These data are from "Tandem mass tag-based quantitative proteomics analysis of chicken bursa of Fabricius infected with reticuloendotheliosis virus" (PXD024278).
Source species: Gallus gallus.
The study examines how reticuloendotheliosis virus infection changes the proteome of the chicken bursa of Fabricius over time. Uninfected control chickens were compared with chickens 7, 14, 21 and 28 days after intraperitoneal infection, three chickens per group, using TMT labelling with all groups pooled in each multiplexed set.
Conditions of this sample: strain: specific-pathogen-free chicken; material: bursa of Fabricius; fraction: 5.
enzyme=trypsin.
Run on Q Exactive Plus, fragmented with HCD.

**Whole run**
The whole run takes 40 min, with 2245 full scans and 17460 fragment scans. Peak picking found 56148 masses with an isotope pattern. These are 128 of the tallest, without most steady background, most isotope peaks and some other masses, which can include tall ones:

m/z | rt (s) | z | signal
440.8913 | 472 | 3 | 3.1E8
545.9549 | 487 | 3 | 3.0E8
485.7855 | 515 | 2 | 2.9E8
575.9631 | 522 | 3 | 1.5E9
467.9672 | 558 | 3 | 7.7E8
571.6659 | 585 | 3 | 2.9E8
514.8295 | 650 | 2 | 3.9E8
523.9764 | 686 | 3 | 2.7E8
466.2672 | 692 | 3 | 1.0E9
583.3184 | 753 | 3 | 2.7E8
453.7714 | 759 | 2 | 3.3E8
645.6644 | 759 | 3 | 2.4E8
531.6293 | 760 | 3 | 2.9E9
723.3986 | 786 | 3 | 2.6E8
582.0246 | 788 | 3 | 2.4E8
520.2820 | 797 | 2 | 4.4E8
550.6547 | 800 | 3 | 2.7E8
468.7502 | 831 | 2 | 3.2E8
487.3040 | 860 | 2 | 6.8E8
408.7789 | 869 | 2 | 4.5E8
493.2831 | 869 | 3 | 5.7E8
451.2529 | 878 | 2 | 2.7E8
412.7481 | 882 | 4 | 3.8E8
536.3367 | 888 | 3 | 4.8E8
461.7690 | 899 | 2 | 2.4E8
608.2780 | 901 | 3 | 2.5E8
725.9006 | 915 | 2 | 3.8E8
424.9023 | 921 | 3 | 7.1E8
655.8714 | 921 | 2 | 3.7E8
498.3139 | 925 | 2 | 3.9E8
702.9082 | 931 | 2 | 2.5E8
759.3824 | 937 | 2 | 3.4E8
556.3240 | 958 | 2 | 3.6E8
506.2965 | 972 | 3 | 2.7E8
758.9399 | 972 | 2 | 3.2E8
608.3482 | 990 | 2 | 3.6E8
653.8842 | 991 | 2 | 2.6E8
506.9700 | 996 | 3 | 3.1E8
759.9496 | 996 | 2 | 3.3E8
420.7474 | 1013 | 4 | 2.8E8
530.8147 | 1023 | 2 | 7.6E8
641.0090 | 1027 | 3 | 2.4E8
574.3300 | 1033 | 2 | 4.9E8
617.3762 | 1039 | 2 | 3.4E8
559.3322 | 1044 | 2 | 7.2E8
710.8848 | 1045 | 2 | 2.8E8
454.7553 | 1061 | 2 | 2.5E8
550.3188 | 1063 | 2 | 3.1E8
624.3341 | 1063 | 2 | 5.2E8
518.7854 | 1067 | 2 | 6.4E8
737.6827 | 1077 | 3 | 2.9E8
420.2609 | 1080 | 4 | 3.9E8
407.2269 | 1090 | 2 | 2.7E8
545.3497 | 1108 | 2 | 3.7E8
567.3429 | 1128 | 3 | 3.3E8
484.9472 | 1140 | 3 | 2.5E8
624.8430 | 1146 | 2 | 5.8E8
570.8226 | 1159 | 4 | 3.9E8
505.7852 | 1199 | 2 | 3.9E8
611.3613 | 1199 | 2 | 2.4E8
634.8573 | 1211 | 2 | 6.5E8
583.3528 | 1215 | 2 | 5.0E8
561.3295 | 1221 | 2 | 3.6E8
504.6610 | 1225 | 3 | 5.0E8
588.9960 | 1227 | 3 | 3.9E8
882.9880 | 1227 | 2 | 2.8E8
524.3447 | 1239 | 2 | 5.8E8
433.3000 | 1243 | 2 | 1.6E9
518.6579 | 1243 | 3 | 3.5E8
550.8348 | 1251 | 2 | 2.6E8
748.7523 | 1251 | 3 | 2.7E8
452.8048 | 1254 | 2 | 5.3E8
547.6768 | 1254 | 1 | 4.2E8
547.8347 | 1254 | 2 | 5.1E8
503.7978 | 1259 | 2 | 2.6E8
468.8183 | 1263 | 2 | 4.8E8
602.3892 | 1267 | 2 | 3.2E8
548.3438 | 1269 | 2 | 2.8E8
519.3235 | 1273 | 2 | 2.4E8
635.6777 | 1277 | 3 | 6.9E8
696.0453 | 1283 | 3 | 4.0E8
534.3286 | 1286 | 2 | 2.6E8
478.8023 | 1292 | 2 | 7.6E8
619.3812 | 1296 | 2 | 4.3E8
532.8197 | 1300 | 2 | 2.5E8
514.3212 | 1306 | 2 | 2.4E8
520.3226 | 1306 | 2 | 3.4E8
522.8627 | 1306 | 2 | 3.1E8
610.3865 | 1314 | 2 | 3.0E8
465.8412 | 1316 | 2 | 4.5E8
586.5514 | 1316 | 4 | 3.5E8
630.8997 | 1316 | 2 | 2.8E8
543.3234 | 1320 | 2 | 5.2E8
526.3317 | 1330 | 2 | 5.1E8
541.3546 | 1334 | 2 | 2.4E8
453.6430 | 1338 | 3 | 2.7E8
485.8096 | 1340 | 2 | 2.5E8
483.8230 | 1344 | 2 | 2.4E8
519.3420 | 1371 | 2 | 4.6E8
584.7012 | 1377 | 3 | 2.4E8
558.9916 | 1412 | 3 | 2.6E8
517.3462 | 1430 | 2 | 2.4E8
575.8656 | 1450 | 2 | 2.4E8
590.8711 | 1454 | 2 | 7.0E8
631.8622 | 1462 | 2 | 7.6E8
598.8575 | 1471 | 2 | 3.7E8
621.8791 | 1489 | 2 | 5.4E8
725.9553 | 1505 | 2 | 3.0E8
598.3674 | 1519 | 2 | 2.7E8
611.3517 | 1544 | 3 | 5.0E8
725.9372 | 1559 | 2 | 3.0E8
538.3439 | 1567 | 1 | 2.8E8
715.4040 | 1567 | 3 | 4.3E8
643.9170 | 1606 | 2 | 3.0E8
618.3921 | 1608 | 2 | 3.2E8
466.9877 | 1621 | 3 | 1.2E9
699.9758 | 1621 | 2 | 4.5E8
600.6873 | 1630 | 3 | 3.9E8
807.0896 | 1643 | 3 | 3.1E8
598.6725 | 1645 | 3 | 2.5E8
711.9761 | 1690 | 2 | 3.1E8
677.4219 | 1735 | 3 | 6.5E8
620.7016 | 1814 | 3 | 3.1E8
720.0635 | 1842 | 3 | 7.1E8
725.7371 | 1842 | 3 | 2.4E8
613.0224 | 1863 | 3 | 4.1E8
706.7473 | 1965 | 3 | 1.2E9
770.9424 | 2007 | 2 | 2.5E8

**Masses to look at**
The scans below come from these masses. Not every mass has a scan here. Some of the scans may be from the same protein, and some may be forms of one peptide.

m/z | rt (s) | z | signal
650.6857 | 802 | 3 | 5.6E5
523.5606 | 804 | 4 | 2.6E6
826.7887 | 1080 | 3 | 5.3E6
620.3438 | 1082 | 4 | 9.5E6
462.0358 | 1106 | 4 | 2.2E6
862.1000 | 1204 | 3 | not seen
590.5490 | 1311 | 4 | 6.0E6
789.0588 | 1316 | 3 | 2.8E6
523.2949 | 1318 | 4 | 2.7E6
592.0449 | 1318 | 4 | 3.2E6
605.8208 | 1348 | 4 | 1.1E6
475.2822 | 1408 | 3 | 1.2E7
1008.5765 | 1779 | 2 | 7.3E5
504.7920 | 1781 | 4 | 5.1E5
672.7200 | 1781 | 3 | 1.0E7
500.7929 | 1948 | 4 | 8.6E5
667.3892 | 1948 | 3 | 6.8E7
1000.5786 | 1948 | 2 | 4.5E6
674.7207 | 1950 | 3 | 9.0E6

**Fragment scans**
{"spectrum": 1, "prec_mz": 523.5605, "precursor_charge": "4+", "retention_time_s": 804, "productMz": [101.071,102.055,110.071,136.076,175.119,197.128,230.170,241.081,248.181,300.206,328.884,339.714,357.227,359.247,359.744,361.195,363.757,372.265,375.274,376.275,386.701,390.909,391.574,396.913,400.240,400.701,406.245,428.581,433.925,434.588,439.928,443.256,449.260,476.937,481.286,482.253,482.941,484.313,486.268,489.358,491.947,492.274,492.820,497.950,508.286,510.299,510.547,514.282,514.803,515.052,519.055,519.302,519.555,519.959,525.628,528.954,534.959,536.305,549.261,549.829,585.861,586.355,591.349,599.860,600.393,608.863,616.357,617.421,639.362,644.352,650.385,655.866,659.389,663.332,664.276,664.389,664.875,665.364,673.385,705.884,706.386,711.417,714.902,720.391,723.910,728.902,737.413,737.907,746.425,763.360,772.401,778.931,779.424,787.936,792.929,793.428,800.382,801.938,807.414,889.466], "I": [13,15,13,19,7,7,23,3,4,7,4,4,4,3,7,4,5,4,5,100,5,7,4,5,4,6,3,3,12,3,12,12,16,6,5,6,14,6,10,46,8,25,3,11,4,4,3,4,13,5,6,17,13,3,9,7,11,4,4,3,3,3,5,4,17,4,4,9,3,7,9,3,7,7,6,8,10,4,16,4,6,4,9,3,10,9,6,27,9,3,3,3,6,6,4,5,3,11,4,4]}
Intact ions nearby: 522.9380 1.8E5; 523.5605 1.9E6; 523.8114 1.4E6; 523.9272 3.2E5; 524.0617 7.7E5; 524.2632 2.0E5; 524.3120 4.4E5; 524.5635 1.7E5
Call: (tmt)-RK(tmt)PQM(ox)TEEQIK(tmt) - almost certain, 99%
From: Albumin (ALB, P19121)
Peak identities: imm(Q) 101.071 | imm(E) 102.055 | tag ion 230.170 | y1-NH3 359.247 | b2-NH3++ 363.757 | b2++ 372.265 | y1 376.275 | b6+++ 406.245 | b7+++ 449.260 | y2 489.358 | b8+++ 492.274 | parent-H2O++++ 519.055 | parent-NH3++++ 519.302 | parent-NH3++++ 13C 519.555 | b9+++ 534.959 | b5-NH3++ 549.829 | b6-H2O++ 599.860 | y3-NH3 600.393 | b6++ 608.863 | y3 617.421 | b7-NH3++ 664.875 | b7++ 673.385 | b8-H2O++ 728.902 | b8++ 737.907 | b9-H2O++ 792.929 | b9-NH3++ 793.428 | b9++ 801.938

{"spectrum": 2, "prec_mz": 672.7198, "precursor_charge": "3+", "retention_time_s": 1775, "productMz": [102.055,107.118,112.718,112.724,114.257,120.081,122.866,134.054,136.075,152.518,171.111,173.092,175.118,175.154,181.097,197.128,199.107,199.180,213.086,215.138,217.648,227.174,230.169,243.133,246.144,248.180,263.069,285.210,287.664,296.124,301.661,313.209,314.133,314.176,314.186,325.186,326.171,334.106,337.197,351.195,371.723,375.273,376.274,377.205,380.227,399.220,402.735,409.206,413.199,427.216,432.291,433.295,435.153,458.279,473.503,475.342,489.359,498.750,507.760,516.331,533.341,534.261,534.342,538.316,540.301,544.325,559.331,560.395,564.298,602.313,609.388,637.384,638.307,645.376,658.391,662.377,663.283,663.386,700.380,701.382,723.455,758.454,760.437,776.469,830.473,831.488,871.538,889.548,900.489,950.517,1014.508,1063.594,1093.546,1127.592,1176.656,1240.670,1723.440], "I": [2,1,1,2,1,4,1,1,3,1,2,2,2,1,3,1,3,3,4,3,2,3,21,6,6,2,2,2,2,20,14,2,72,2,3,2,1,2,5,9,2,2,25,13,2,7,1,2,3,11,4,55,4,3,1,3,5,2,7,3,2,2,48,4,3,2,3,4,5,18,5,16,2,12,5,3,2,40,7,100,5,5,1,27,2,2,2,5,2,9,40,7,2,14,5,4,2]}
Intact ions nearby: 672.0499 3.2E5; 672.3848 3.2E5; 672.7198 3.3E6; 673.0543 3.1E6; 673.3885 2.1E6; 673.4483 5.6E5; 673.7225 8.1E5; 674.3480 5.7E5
Call: (tmt)-M(ox)PQVPTDLLLETGK(tmt) - almost certain, 99%
From: Albumin (ALB, P19121)
Peak identities: imm(E) 102.055 | PT-CO internal 171.111 | PT-H2O internal 181.097 | VP internal 197.128 | PT internal 199.107 | LL-CO internal 199.180 | LE-CO internal 215.138 | LL internal 227.174 | tag ion 230.169 | LE internal 243.133 | PTD-H2O internal 296.124 | PTD internal 314.133 | PQV internal 325.186 | y1 376.274 | b1 377.205 | y5-NH3++ 380.227 | VPTD internal 413.199 | PTDL internal 427.216 | y2 433.295 | y3-H2O 516.331 | y3 534.342 | b3-CH4SO 538.316 | PTDLL internal 540.301 | y8++ 559.331 | b3 602.313 | b4-CH4SO 637.384 | PQVPTD internal 638.307 | y4-H2O 645.376 | y10++ 658.391 | y4 663.386 | b4 701.382 | y5-H2O 758.454 | y5 776.469 | y6-H2O 871.538 | y6 889.548 | b7 1014.508 | b8-CH4SO 1063.594 | b8 1127.592 | b9 1240.670

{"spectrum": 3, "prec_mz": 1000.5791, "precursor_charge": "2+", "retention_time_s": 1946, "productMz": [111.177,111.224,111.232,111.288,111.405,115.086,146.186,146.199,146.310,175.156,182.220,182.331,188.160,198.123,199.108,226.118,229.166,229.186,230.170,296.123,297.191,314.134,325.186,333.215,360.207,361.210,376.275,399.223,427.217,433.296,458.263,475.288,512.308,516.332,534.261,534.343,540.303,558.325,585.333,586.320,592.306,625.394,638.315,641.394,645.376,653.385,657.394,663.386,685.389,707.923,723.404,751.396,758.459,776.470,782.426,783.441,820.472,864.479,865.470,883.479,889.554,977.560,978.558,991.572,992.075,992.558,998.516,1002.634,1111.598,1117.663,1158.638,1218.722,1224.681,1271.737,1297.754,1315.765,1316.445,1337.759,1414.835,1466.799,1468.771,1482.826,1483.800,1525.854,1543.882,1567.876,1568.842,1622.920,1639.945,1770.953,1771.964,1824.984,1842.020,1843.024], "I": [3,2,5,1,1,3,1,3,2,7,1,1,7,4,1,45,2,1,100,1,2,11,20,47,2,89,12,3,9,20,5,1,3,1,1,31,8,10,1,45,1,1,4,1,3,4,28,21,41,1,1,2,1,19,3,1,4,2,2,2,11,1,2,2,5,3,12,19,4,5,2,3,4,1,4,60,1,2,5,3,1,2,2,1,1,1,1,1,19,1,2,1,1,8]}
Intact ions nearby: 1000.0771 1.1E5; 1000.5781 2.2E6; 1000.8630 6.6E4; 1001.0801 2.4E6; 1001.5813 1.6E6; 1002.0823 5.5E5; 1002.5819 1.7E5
Relative to scan 2, this peptide measures about 15.99 Da lighter. The peaks in common include that scan's y1, y2, y3, y4, y5 and y6. Shifted by that mass: scan 2's b1 to 361.210, b3 to 586.320, b4 to 685.389, b7 to 998.516, b8 to 1111.598.
Call: (tmt)-MPQVPTDLLLETGK(tmt) - almost certain, 99%
From: Albumin (ALB, P19121)
Peak identities: PQ-CO internal 198.123 | PT internal 199.108 | PQ internal 226.118 | tag ion 230.170 | PTD-H2O internal 296.123 | PTD internal 314.134 | PQV internal 325.186 | a1 333.215 | b1 361.210 | y1 376.275 | PTDL internal 427.217 | y2 433.296 | b2 458.263 | y3-H2O 516.332 | y3 534.343 | PTDLL internal 540.303 | a3 558.325 | b3 586.320 | PQVPTD internal 638.315 | y4-H2O 645.376 | PTDLLL internal 653.385 | a4 657.394 | y4 663.386 | b4 685.389 | y11++ 707.923 | y5-H2O 758.459 | y5 776.470 | y13++ 820.472 | b6-H2O 865.470 | y6 889.554 | parent-H2O++ 991.572 | parent-H2O++ 13C 992.075 | b7 998.516 | y7 1002.634 | b8 1111.598 | y8 1117.663 | y9 1218.722 | b9 1224.681 | y10-H2O 1297.754 | y10 1315.765 | b10 1337.759 | y11 1414.835 | b11 1466.799 | y12-NH3 1525.854 | y13-NH3 1622.920 | y13 1639.945

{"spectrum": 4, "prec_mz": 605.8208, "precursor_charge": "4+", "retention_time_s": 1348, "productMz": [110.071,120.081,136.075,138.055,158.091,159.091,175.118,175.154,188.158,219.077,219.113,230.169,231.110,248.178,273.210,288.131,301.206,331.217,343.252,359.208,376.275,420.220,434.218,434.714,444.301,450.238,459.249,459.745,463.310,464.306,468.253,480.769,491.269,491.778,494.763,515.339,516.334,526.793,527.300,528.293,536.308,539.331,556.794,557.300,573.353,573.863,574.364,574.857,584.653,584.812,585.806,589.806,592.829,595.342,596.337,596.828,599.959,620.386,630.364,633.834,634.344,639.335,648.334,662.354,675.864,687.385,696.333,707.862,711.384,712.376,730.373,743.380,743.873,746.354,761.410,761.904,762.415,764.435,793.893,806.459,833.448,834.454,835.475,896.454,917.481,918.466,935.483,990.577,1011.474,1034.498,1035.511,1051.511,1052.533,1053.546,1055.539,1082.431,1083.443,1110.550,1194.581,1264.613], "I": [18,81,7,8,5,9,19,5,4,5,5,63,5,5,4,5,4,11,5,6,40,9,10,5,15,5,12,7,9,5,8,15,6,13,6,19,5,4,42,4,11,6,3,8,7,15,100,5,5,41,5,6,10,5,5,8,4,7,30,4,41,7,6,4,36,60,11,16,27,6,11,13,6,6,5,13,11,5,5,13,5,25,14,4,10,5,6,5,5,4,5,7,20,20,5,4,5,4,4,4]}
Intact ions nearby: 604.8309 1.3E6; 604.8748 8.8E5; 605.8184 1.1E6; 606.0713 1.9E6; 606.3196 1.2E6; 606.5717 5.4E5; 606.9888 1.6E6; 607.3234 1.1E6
Call: (tmt)-TIADGFTAM(ox)VDK(tmt)C(cam)C(cam)K(tmt) - almost certain, 99%
From: Albumin (ALB, P19121)
Peak identities: imm(F) 120.081 | tag ion 230.169 | b1 331.217 | y1 376.275 | b2 444.301 | b3 515.339 | y4++ 527.300 | y2 536.308 | y5++ 584.812 | b4 630.364 | y6++ 634.344 | y7-CH4SO++ 675.864 | b5 687.385 | y3 696.333 | y7++ 707.862 | y8-CH4SO++ 711.384 | y8++ 743.380 | a6 806.459 | b6 834.454 | b7-H2O 917.481

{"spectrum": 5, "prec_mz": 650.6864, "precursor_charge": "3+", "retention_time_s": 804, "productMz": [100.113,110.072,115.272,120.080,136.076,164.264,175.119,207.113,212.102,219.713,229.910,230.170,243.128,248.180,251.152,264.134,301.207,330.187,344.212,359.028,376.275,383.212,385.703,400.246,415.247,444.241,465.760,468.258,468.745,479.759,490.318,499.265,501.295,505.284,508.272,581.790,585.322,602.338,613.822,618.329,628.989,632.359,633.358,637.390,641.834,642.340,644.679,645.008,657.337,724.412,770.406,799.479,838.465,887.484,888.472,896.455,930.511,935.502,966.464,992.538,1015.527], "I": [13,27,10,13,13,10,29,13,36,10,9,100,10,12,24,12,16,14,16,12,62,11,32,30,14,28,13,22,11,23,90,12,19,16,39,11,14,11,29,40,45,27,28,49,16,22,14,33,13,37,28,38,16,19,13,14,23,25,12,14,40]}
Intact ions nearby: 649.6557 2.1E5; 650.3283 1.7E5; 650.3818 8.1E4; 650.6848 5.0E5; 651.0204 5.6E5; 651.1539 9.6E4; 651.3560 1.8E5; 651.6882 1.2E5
Call: (tmt)-RDTPTSAGPNSFNK(tmt) - almost certain, 99%
From: PEST proteolytic signal-containing nuclear protein (PCNP, F1NMQ3)
Peak identities: imm(F) 120.080 | PN internal 212.102 | tag ion 230.170 | b2++ 251.152 | y1 376.275 | b6++ 444.241 | y6++ 468.258 | b7++ 479.759 | y2 490.318 | b8-H2O++ 499.265 | b2 501.295 | b8++ 508.272 | b3-NH3 585.322 | b3 602.338 | b10++ 613.822 | y3 637.390 | parent-H2O+++ 644.679 | parent-NH3+++ 645.008 | b11++ 657.337 | y4 724.412 | y5 838.465 | b6 887.484 | y6 935.502 | y7 992.538 | b8 1015.527

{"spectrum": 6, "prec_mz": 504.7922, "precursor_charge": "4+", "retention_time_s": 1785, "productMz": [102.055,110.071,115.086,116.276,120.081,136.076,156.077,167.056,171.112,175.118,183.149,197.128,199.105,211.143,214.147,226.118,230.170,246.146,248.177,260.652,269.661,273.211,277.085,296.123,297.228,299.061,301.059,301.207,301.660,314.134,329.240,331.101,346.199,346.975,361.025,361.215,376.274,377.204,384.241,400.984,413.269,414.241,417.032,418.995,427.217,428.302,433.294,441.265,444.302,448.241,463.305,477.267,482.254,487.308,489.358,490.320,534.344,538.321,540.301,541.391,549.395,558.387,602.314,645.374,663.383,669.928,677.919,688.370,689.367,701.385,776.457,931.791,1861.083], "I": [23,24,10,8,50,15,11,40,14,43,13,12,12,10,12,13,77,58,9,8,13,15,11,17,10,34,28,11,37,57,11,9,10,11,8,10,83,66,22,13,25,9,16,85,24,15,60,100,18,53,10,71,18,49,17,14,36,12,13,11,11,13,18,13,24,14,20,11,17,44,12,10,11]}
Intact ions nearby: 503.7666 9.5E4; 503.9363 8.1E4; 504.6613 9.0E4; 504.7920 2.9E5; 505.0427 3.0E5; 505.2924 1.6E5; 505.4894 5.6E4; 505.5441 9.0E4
Same neutral mass as scan 2, at another charge and at about the same time. The peaks in common include that scan's b1, b3, b4, y1, y2, y3 and y4.
Call: (tmt)-M(ox)PQVPTDLLLETGK(tmt) - almost certain, 99%
From: Albumin (ALB, P19121)
Peak identities: imm(E) 102.055 | tag ion 230.170 | y1 376.274 | b1 377.204 | y2 433.294 | y3 534.344 | b3 602.314 | y4-H2O 645.374 | y4 663.383 | b4 701.385

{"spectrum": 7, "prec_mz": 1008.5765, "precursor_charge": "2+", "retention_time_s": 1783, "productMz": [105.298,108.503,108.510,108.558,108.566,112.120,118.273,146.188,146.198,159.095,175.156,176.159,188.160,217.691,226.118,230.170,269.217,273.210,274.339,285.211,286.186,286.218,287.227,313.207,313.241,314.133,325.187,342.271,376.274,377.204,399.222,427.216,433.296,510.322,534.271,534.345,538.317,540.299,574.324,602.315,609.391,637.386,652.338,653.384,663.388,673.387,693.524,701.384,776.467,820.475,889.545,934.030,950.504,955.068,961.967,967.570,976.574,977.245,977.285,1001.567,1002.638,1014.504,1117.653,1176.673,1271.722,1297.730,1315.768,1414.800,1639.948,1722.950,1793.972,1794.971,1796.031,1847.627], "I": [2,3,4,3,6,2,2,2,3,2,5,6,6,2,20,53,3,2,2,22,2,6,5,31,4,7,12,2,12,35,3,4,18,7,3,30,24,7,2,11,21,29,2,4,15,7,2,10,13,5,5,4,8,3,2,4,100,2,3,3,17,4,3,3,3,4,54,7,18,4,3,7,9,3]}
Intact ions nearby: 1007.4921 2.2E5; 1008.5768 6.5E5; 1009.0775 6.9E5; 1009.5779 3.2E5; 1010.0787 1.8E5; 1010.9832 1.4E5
The same neutral mass as scan 2, in a different charge state and at about the same time. Recurring here: that scan's b4, b7, y1, y2, y3, y4, y5 and y6.
Call: (tmt)-M(ox)PQVPTDLLLETGK(tmt) - almost certain, 99%
From: Albumin (ALB, P19121)
Peak identities: tag ion 230.170 | PTD internal 314.133 | PQV internal 325.187 | y1 376.274 | b1 377.204 | PTDL internal 427.216 | y2 433.296 | y3 534.345 | b3-CH4SO 538.317 | PTDLL internal 540.299 | a3 574.324 | b3 602.315 | b4-CH4SO 637.386 | PTDLLL internal 653.384 | y4 663.388 | a4 673.387 | b4 701.384 | y5 776.467 | y13++ 820.475 | y6 889.545 | parent-CH4SO++ 976.574 | y7 1002.638 | b7 1014.504 | y8 1117.653 | b9-CH4SO 1176.673 | y10 1315.768 | y13 1639.948

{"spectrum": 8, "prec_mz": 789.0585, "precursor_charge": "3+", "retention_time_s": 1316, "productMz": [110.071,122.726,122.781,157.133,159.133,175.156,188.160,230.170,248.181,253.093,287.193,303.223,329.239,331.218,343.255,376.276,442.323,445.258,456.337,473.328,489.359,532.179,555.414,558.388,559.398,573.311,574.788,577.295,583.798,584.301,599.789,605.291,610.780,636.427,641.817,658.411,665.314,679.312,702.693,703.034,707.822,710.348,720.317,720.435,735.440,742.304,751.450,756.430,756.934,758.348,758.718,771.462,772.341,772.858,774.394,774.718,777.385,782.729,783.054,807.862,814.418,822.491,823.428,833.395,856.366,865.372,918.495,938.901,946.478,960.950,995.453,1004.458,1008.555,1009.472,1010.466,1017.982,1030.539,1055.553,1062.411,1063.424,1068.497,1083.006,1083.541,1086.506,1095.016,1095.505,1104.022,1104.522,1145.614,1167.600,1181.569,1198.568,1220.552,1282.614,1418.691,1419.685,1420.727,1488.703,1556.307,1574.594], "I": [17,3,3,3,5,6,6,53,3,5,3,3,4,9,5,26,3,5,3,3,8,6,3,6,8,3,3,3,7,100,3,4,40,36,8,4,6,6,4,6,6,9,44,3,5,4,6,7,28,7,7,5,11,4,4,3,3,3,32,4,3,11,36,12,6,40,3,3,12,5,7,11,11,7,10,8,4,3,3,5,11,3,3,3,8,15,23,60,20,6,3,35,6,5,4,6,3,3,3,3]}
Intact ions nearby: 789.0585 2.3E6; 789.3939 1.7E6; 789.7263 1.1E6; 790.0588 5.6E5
Call: (tmt)-TNC(cam)DLLHDHGEADFLK(tmt), carrying a sodium ion in place of a proton (+21.982 Da) at an undetermined site - highly likely, 90%
From: Albumin (ALB, P19121)
Peak identities: imm(H) 110.071 | tag ion 230.170 | a1 303.223 | b1 331.218 | y1 376.276 | b2 445.258 | y2 489.359 | y8++ 573.311 | a3 577.295 | b3 605.291 | b8++ 610.780 | y3 636.427 | y9++ 641.817 | b9++ 679.312 | b10++ 707.822 | y10++ 710.348 | b4 720.317 | y4 751.450 | b11++ 772.341 | parent-H2O+++ 783.054 | b12++ 807.862 | y12-H2O++ 814.418 | y5 822.491 | y12++ 823.428 | b5 833.395 | b13-H2O++ 856.366 | b13++ 865.372 | a6 918.495 | b14++ 938.901 | b6 946.478 | y14++ 960.950 | b15++ 995.453 | y7 1008.555 | y15-NH3++ 1009.472 | y15++ 1017.982 | a7 1055.553 | b7 1083.541 | y8 1145.614 | b8 1220.552 | y9 1282.614 | y10 1419.685

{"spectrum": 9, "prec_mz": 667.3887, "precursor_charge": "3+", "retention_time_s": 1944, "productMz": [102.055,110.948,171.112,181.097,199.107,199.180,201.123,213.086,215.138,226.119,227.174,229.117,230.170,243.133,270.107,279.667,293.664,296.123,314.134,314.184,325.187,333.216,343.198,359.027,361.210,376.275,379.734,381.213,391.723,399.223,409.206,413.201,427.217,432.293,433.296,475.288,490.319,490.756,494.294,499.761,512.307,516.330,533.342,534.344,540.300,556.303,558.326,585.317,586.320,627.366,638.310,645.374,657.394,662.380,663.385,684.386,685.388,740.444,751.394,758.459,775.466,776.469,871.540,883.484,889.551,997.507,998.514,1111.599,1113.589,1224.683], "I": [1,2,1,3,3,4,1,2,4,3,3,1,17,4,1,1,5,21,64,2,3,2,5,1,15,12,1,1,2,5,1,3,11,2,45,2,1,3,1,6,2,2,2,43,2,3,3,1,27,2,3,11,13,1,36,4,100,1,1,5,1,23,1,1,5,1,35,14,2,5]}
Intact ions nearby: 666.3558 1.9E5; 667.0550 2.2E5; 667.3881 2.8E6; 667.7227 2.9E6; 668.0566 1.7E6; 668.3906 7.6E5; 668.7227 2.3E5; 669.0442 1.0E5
The same neutral mass as scan 3, in a different charge state and at about the same time. Shared peaks include scan 3's b8, b9, y1, y2, y3, y4, y5 and y6.
Call: (tmt)-MPQVPTDLLLETGK(tmt) - almost certain, 99%
From: Albumin (ALB, P19121)
Peak identities: imm(E) 102.055 | PT-CO internal 171.112 | PT-H2O internal 181.097 | PT internal 199.107 | LL-CO internal 199.180 | DL-CO internal 201.123 | LE-CO internal 215.138 | PQ internal 226.119 | LL internal 227.174 | DL internal 229.117 | tag ion 230.170 | LE internal 243.133 | PTD-H2O internal 296.123 | PTD internal 314.134 | PQV internal 325.187 | a1 333.216 | b1 361.210 | y1 376.275 | y5-H2O++ 379.734 | VPTD internal 413.201 | PTDL internal 427.217 | y2 433.296 | y3-H2O 516.330 | y3 534.344 | PTDLL internal 540.300 | a3 558.326 | b3 586.320 | PQVPTD internal 638.310 | y4-H2O 645.374 | a4 657.394 | y4 663.385 | b4 685.388 | y5-H2O 758.459 | y5 776.469 | y6-H2O 871.540 | b6 883.484 | y6 889.551 | b7 998.514 | b8 1111.599 | b9 1224.683

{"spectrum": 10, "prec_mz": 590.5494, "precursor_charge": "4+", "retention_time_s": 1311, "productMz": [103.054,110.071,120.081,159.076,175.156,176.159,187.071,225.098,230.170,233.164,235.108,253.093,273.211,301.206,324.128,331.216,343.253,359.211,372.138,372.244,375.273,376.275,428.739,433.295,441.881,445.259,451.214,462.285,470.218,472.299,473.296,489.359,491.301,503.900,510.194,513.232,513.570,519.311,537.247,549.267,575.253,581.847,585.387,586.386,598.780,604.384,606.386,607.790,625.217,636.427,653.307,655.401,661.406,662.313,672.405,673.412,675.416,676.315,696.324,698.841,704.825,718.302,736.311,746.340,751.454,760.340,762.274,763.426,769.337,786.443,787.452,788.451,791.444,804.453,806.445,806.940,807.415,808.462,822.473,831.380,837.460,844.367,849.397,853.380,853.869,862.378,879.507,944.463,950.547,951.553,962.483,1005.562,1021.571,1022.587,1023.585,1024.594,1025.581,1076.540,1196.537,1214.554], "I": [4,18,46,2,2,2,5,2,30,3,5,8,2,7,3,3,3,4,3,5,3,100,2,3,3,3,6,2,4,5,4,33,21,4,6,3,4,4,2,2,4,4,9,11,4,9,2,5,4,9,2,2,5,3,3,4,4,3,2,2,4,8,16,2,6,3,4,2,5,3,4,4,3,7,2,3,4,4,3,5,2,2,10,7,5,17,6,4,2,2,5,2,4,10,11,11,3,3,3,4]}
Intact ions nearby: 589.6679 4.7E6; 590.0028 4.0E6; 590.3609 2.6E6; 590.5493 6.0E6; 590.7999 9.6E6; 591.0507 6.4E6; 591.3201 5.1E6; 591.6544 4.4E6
Call: none found

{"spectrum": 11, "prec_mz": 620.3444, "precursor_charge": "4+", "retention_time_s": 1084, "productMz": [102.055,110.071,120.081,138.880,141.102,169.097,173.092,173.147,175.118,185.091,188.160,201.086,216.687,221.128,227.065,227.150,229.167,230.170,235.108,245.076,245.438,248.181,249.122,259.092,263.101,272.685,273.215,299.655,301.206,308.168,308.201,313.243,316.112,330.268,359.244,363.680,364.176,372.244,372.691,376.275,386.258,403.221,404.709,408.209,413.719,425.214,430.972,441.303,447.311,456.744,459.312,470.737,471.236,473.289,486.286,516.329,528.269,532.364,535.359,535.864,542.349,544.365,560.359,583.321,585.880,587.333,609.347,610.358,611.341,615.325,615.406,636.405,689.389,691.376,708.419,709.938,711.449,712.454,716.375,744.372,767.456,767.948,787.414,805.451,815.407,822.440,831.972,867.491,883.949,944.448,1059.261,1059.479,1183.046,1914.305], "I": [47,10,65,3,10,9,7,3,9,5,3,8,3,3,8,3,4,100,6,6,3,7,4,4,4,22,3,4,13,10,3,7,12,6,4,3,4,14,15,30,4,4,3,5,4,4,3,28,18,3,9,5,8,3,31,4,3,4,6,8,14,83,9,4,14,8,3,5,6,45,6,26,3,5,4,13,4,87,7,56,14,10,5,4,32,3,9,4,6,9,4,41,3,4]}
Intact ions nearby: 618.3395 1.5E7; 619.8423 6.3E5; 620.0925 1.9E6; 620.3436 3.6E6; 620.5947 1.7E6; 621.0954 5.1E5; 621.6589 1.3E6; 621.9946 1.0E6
Call: (tmt)-AANEEAEDFTTK(tmt)PAPAK(tmt) at M+1 - almost certain, 99%
From: PEST proteolytic signal-containing nuclear protein (PCNP, F1NMQ3)
Peak identities: imm(E) 102.055 | imm(F) 120.081 | PA-CO internal 141.102 | PA internal 169.097 | EA-CO internal 173.092 | EA internal 201.086 | FT-CO internal 221.128 | ED-H2O internal 227.065 | tag ion 230.170 | DF-CO internal 235.108 | ED internal 245.076 | FT internal 249.122 | EE internal 259.092 | DF internal 263.101 | y3++ 272.685 | a1 273.215 | b1 301.206 | y4++ 308.201 | AED internal 316.112 | y1-NH3 359.244 | b2 372.244 | y1 376.275 | TK(tmt)-H2O internal 441.303 | y2 447.311 | TK(tmt) internal 459.312 | b3 486.286 | y6++ 535.359 | y6++ 13C 535.864 | TTK(tmt)-H2O internal 542.349 | y3 544.365 | TTK(tmt) internal 560.359 | y7++ 585.880 | a4 587.333 | b4 615.325 | y4 615.406 | y8++ 636.405 | y9++ 709.938 | y5 712.454 | a5 716.375 | b5 744.372 | y10++ 767.456 | a6 787.414 | b6 815.407 | y11++ 831.972 | y12++ 867.491 | b7 944.448 | b8 1059.479

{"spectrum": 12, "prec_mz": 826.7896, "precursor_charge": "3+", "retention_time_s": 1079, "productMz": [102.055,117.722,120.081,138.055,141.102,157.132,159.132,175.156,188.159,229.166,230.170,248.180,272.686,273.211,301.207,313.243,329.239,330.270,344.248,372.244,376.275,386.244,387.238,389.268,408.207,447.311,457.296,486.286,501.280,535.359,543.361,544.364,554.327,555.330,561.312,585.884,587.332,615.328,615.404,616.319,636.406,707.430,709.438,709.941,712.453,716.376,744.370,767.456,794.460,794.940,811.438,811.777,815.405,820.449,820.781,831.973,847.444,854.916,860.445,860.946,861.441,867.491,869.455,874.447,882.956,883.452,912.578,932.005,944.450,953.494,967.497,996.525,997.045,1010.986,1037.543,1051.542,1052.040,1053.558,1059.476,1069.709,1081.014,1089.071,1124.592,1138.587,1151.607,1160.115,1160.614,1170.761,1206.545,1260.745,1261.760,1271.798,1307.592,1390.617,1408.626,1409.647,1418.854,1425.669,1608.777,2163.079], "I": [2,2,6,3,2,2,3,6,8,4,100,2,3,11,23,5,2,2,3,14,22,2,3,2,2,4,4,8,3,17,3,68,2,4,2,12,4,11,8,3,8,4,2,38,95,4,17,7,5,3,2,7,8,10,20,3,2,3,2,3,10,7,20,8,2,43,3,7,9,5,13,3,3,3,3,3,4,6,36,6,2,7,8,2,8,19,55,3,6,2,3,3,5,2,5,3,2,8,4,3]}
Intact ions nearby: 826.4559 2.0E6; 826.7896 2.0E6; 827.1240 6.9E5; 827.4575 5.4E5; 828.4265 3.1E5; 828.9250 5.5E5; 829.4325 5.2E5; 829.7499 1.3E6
Call: (tmt)-AANEEAEDFTTK(tmt)PAPAK(tmt) at M+1 - almost certain, 99%
From: PEST proteolytic signal-containing nuclear protein (PCNP, F1NMQ3)
Peak identities: imm(E) 102.055 | imm(F) 120.081 | tag ion 230.170 | y3++ 272.686 | a1 273.211 | b1 301.207 | a2 344.248 | b2 372.244 | y1 376.275 | y2 447.311 | b3 486.286 | y6++ 535.359 | y3 544.364 | y7++ 585.884 | a4 587.332 | b4 615.328 | y4 615.404 | y8++ 636.406 | FTTK(tmt) internal 707.430 | y9++ 709.941 | y5 712.453 | a5 716.376 | b5 744.370 | y10++ 767.456 | b6 815.405 | parent-H2O+++ 820.449 | parent-NH3+++ 820.781 | y11++ 831.973 | y12++ 867.491 | b12-H2O++ 874.447 | b12++ 883.452 | b7 944.450 | b14++ 967.497 | b16++ 1051.542 | b16++ 13C 1052.040 | y15++ 1053.558 | b8 1059.476 | y6 1069.709 | y16++ 1089.071 | y7 1170.761 | b9 1206.545 | y8 1271.798 | b10 1307.592 | b11-H2O 1390.617 | b11 1408.626

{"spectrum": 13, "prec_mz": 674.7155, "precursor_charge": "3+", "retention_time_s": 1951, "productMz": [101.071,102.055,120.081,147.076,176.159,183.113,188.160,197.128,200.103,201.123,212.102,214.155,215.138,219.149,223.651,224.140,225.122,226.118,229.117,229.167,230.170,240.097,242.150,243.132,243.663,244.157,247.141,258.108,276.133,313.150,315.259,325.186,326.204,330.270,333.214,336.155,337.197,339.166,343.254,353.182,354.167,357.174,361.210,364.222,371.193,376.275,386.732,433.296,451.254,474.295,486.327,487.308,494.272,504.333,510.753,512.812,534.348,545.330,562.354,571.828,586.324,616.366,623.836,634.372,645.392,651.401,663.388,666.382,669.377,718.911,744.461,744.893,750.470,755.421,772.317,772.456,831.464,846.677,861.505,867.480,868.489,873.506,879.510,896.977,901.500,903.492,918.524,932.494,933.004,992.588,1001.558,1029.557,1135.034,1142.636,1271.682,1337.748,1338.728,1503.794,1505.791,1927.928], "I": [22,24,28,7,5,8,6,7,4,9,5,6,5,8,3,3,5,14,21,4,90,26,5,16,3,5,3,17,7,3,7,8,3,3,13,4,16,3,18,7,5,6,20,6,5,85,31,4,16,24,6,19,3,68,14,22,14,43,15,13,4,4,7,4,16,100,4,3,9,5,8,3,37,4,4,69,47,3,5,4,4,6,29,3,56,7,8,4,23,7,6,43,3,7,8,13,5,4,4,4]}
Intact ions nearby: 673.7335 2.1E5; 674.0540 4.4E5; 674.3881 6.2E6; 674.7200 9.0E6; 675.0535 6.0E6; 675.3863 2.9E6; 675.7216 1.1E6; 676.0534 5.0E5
Relative to scan 9, this peptide measures about 21.98 Da heavier. Shared peaks include scan 9's b1, b3, y1, y2 and y3.
Call: (tmt)-MPQVPTDLLLETGK(tmt) plus a sodium ion in place of a proton (+21.982 Da), site not determined - highly likely, 90%
From: Albumin (ALB, P19121)
Peak identities: imm(Q) 101.071 | tag ion 230.170 | a1 333.214 | b1 361.210 | y1 376.275 | y2 433.296 | y7++ 512.812 | y3 534.348 | b3 586.324 | y10++ 669.377 | y11++ 718.911 | y13++ 831.464

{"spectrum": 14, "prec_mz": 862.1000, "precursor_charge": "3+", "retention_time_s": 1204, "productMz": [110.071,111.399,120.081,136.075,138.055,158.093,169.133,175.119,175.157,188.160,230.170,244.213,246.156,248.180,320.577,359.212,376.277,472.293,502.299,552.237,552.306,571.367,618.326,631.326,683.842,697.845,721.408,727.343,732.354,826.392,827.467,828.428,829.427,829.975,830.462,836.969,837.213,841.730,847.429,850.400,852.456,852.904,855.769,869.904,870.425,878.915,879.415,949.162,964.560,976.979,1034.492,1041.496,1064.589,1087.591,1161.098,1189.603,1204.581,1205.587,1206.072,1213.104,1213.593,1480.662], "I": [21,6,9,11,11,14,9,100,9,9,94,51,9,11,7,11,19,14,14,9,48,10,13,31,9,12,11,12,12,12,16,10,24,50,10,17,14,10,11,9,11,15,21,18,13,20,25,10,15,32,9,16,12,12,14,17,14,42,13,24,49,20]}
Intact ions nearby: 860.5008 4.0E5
Call: (tmt)-GTQDK(tmt)DC(cam)MSSTSPVEVLDR at M+1 - highly likely, 90%
From: TSC complex subunit 1 (A0A8V1AFM6)
Peak identities: y1-NH3 158.093 | y1 175.119 | tag ion 230.170 | y4 502.299 | b6++ 552.306 | b4 631.326 | b8++ 697.845 | b9-H2O++ 732.354 | b11-H2O++ 826.392 | y7 827.467 | parent-H2O+++ 855.769 | b12-H2O++ 869.904 | b12++ 878.915 | b12++ 13C 879.415 | b14++ 976.979 | y16++ 1034.492 | b15++ 1041.496 | y11 1189.603 | y13 1480.662

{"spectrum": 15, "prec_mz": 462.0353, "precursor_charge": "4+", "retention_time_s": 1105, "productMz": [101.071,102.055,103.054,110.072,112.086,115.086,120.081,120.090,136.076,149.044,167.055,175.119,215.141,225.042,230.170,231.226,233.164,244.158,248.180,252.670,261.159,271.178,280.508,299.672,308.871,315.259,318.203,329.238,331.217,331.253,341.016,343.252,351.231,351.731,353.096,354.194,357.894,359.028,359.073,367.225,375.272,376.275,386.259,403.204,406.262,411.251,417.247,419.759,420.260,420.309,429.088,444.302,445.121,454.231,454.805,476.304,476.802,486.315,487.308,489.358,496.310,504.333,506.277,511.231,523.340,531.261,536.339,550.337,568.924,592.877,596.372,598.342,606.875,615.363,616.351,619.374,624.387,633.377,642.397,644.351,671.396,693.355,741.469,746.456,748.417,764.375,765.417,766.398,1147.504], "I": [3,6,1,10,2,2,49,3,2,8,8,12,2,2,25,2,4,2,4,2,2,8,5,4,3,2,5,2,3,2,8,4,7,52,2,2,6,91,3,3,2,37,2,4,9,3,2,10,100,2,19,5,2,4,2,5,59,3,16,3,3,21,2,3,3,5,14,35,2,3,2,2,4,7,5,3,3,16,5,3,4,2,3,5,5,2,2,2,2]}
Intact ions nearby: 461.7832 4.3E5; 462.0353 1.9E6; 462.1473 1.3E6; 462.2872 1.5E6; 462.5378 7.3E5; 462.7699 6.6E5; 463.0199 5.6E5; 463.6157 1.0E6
Call: (tmt)-K(tmt)DHLFLEQK(tmt) - almost certain, 99%
From: TSC complex subunit 1 (A0A8V1AFM6)
Peak identities: imm(Q) 101.071 | imm(E) 102.055 | imm(H) 110.072 | imm(F) 120.081 | tag ion 230.170 | LF-CO internal 233.164 | y2-NH3++ 244.158 | y2++ 252.670 | LF internal 261.159 | b3+++ 280.508 | b4+++ 318.203 | b2++ 351.731 | b5+++ 367.225 | y1 376.275 | b3-H2O++ 411.251 | b3++ 420.260 | b4++ 476.802 | y2-NH3 487.308 | y2 504.333 | b5++ 550.337 | b6++ 606.875 | y3-H2O 615.363 | y3-NH3 616.351 | y3 633.377 | b7++ 671.396 | y4 746.456

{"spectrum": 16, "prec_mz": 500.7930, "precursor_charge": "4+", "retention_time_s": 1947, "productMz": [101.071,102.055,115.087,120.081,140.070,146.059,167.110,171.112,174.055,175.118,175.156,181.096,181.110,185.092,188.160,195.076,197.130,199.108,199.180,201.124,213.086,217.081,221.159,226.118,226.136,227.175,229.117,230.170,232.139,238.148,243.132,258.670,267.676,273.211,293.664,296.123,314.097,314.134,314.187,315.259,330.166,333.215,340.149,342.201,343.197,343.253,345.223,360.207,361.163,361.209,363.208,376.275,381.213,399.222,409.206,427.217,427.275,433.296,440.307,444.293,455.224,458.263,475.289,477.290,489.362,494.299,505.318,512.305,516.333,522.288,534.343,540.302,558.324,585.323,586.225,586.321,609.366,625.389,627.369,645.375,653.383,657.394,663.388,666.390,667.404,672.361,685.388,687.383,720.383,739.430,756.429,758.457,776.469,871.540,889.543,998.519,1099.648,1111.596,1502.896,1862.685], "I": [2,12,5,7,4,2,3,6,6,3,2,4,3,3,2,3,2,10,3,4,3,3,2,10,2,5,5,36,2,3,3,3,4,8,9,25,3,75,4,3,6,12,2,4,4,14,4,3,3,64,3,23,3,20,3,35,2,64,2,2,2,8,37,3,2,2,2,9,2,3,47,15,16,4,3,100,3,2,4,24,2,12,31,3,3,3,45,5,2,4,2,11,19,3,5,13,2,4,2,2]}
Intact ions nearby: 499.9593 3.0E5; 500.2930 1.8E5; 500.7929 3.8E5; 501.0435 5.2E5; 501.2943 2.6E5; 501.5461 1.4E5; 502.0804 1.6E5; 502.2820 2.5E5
Same neutral mass as scan 3, in a different charge state and at about the same time. Shared peaks include that scan's b4, b7, b8, y1, y2, y3, y4 and y5.
Call: (tmt)-MPQVPTDLLLETGK(tmt) - almost certain, 99%
From: Albumin (ALB, P19121)
Peak identities: imm(Q) 101.071 | imm(E) 102.055 | PT-CO internal 171.112 | PT-H2O internal 181.096 | VP internal 197.130 | PT internal 199.108 | LL-CO internal 199.180 | DL-CO internal 201.124 | TD internal 217.081 | PQ internal 226.118 | LL internal 227.175 | DL internal 229.117 | tag ion 230.170 | LE internal 243.132 | y3-H2O++ 258.670 | y3++ 267.676 | PTD-H2O internal 296.123 | PTD internal 314.134 | TDL internal 330.166 | a1 333.215 | DLL internal 342.201 | b1 361.209 | y1 376.275 | PTDL internal 427.217 | y2 433.296 | b2 458.263 | y3-H2O 516.333 | y3 534.343 | PTDLL internal 540.302 | a3 558.324 | b3 586.321 | y4-H2O 645.375 | PTDLLL internal 653.383 | a4 657.394 | y4 663.388 | b4 685.388 | y5-H2O 758.457 | y5 776.469 | y6-H2O 871.540 | b7 998.519 | y8-H2O 1099.648 | b8 1111.596

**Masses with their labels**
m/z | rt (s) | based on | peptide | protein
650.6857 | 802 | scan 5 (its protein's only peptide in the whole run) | (tmt)-RDTPTSAGPNSFNK(tmt) | PCNP (rests on one peptide)
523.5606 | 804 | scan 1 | (tmt)-RK(tmt)PQM(ox)TEEQIK(tmt) | ALB
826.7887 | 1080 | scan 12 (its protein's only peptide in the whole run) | (tmt)-AANEEAEDFTTK(tmt)PAPAK(tmt) at M+1 | PCNP (rests on one peptide)
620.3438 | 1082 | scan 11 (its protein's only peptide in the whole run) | (tmt)-AANEEAEDFTTK(tmt)PAPAK(tmt) at M+1 | PCNP (rests on one peptide)
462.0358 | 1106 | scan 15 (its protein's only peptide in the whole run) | (tmt)-K(tmt)DHLFLEQK(tmt) | TSC complex subunit 1 (A0A8V1AFM6) (rests on one peptide)
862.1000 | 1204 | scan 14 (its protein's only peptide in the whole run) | (tmt)-GTQDK(tmt)DC(cam)MSSTSPVEVLDR at M+1 | TSC complex subunit 1 (A0A8V1AFM6) (rests on one peptide)
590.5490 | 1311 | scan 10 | no label | -
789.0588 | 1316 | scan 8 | (tmt)-TNC(cam)DLLHDHGEADFLK(tmt) with a sodium ion in place of a proton (+21.982 Da); the site is not settled | ALB
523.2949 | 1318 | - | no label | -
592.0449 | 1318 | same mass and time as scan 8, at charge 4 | (tmt)-TNC(cam)DLLHDHGEADFLK(tmt) with a sodium ion in place of a proton (+21.982 Da); the site is not settled | ALB
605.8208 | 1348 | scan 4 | (tmt)-TIADGFTAM(ox)VDK(tmt)C(cam)C(cam)K(tmt) | ALB
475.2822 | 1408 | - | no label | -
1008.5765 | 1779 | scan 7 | (tmt)-M(ox)PQVPTDLLLETGK(tmt) | ALB
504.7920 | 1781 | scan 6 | (tmt)-M(ox)PQVPTDLLLETGK(tmt) | ALB
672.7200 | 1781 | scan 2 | (tmt)-M(ox)PQVPTDLLLETGK(tmt) | ALB
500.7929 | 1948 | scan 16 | (tmt)-MPQVPTDLLLETGK(tmt) | ALB
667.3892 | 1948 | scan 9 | (tmt)-MPQVPTDLLLETGK(tmt) | ALB
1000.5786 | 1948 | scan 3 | (tmt)-MPQVPTDLLLETGK(tmt) | ALB
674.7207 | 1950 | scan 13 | (tmt)-MPQVPTDLLLETGK(tmt) + a sodium ion in place of a proton (+21.982 Da) (site open) | ALB

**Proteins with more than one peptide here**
- Scans 1, 2, 3, 4, 6, 7, 8, 9, 13 and 16: 4 peptides of Albumin (ALB, P19121). These scans cover residues 418-433, 443-456 and 563-588 of its 615 residues.
- Scans 5, 11 and 12: 2 peptides of PEST proteolytic signal-containing nuclear protein (PCNP, F1NMQ3). These scans cover residues 50-66 and 136-149 of its 178 residues.
- Scans 14 and 15: 2 peptides of TSC complex subunit 1 (A0A8V1AFM6). These scans cover residues 636-654 and 922-930 of its 1090 residues.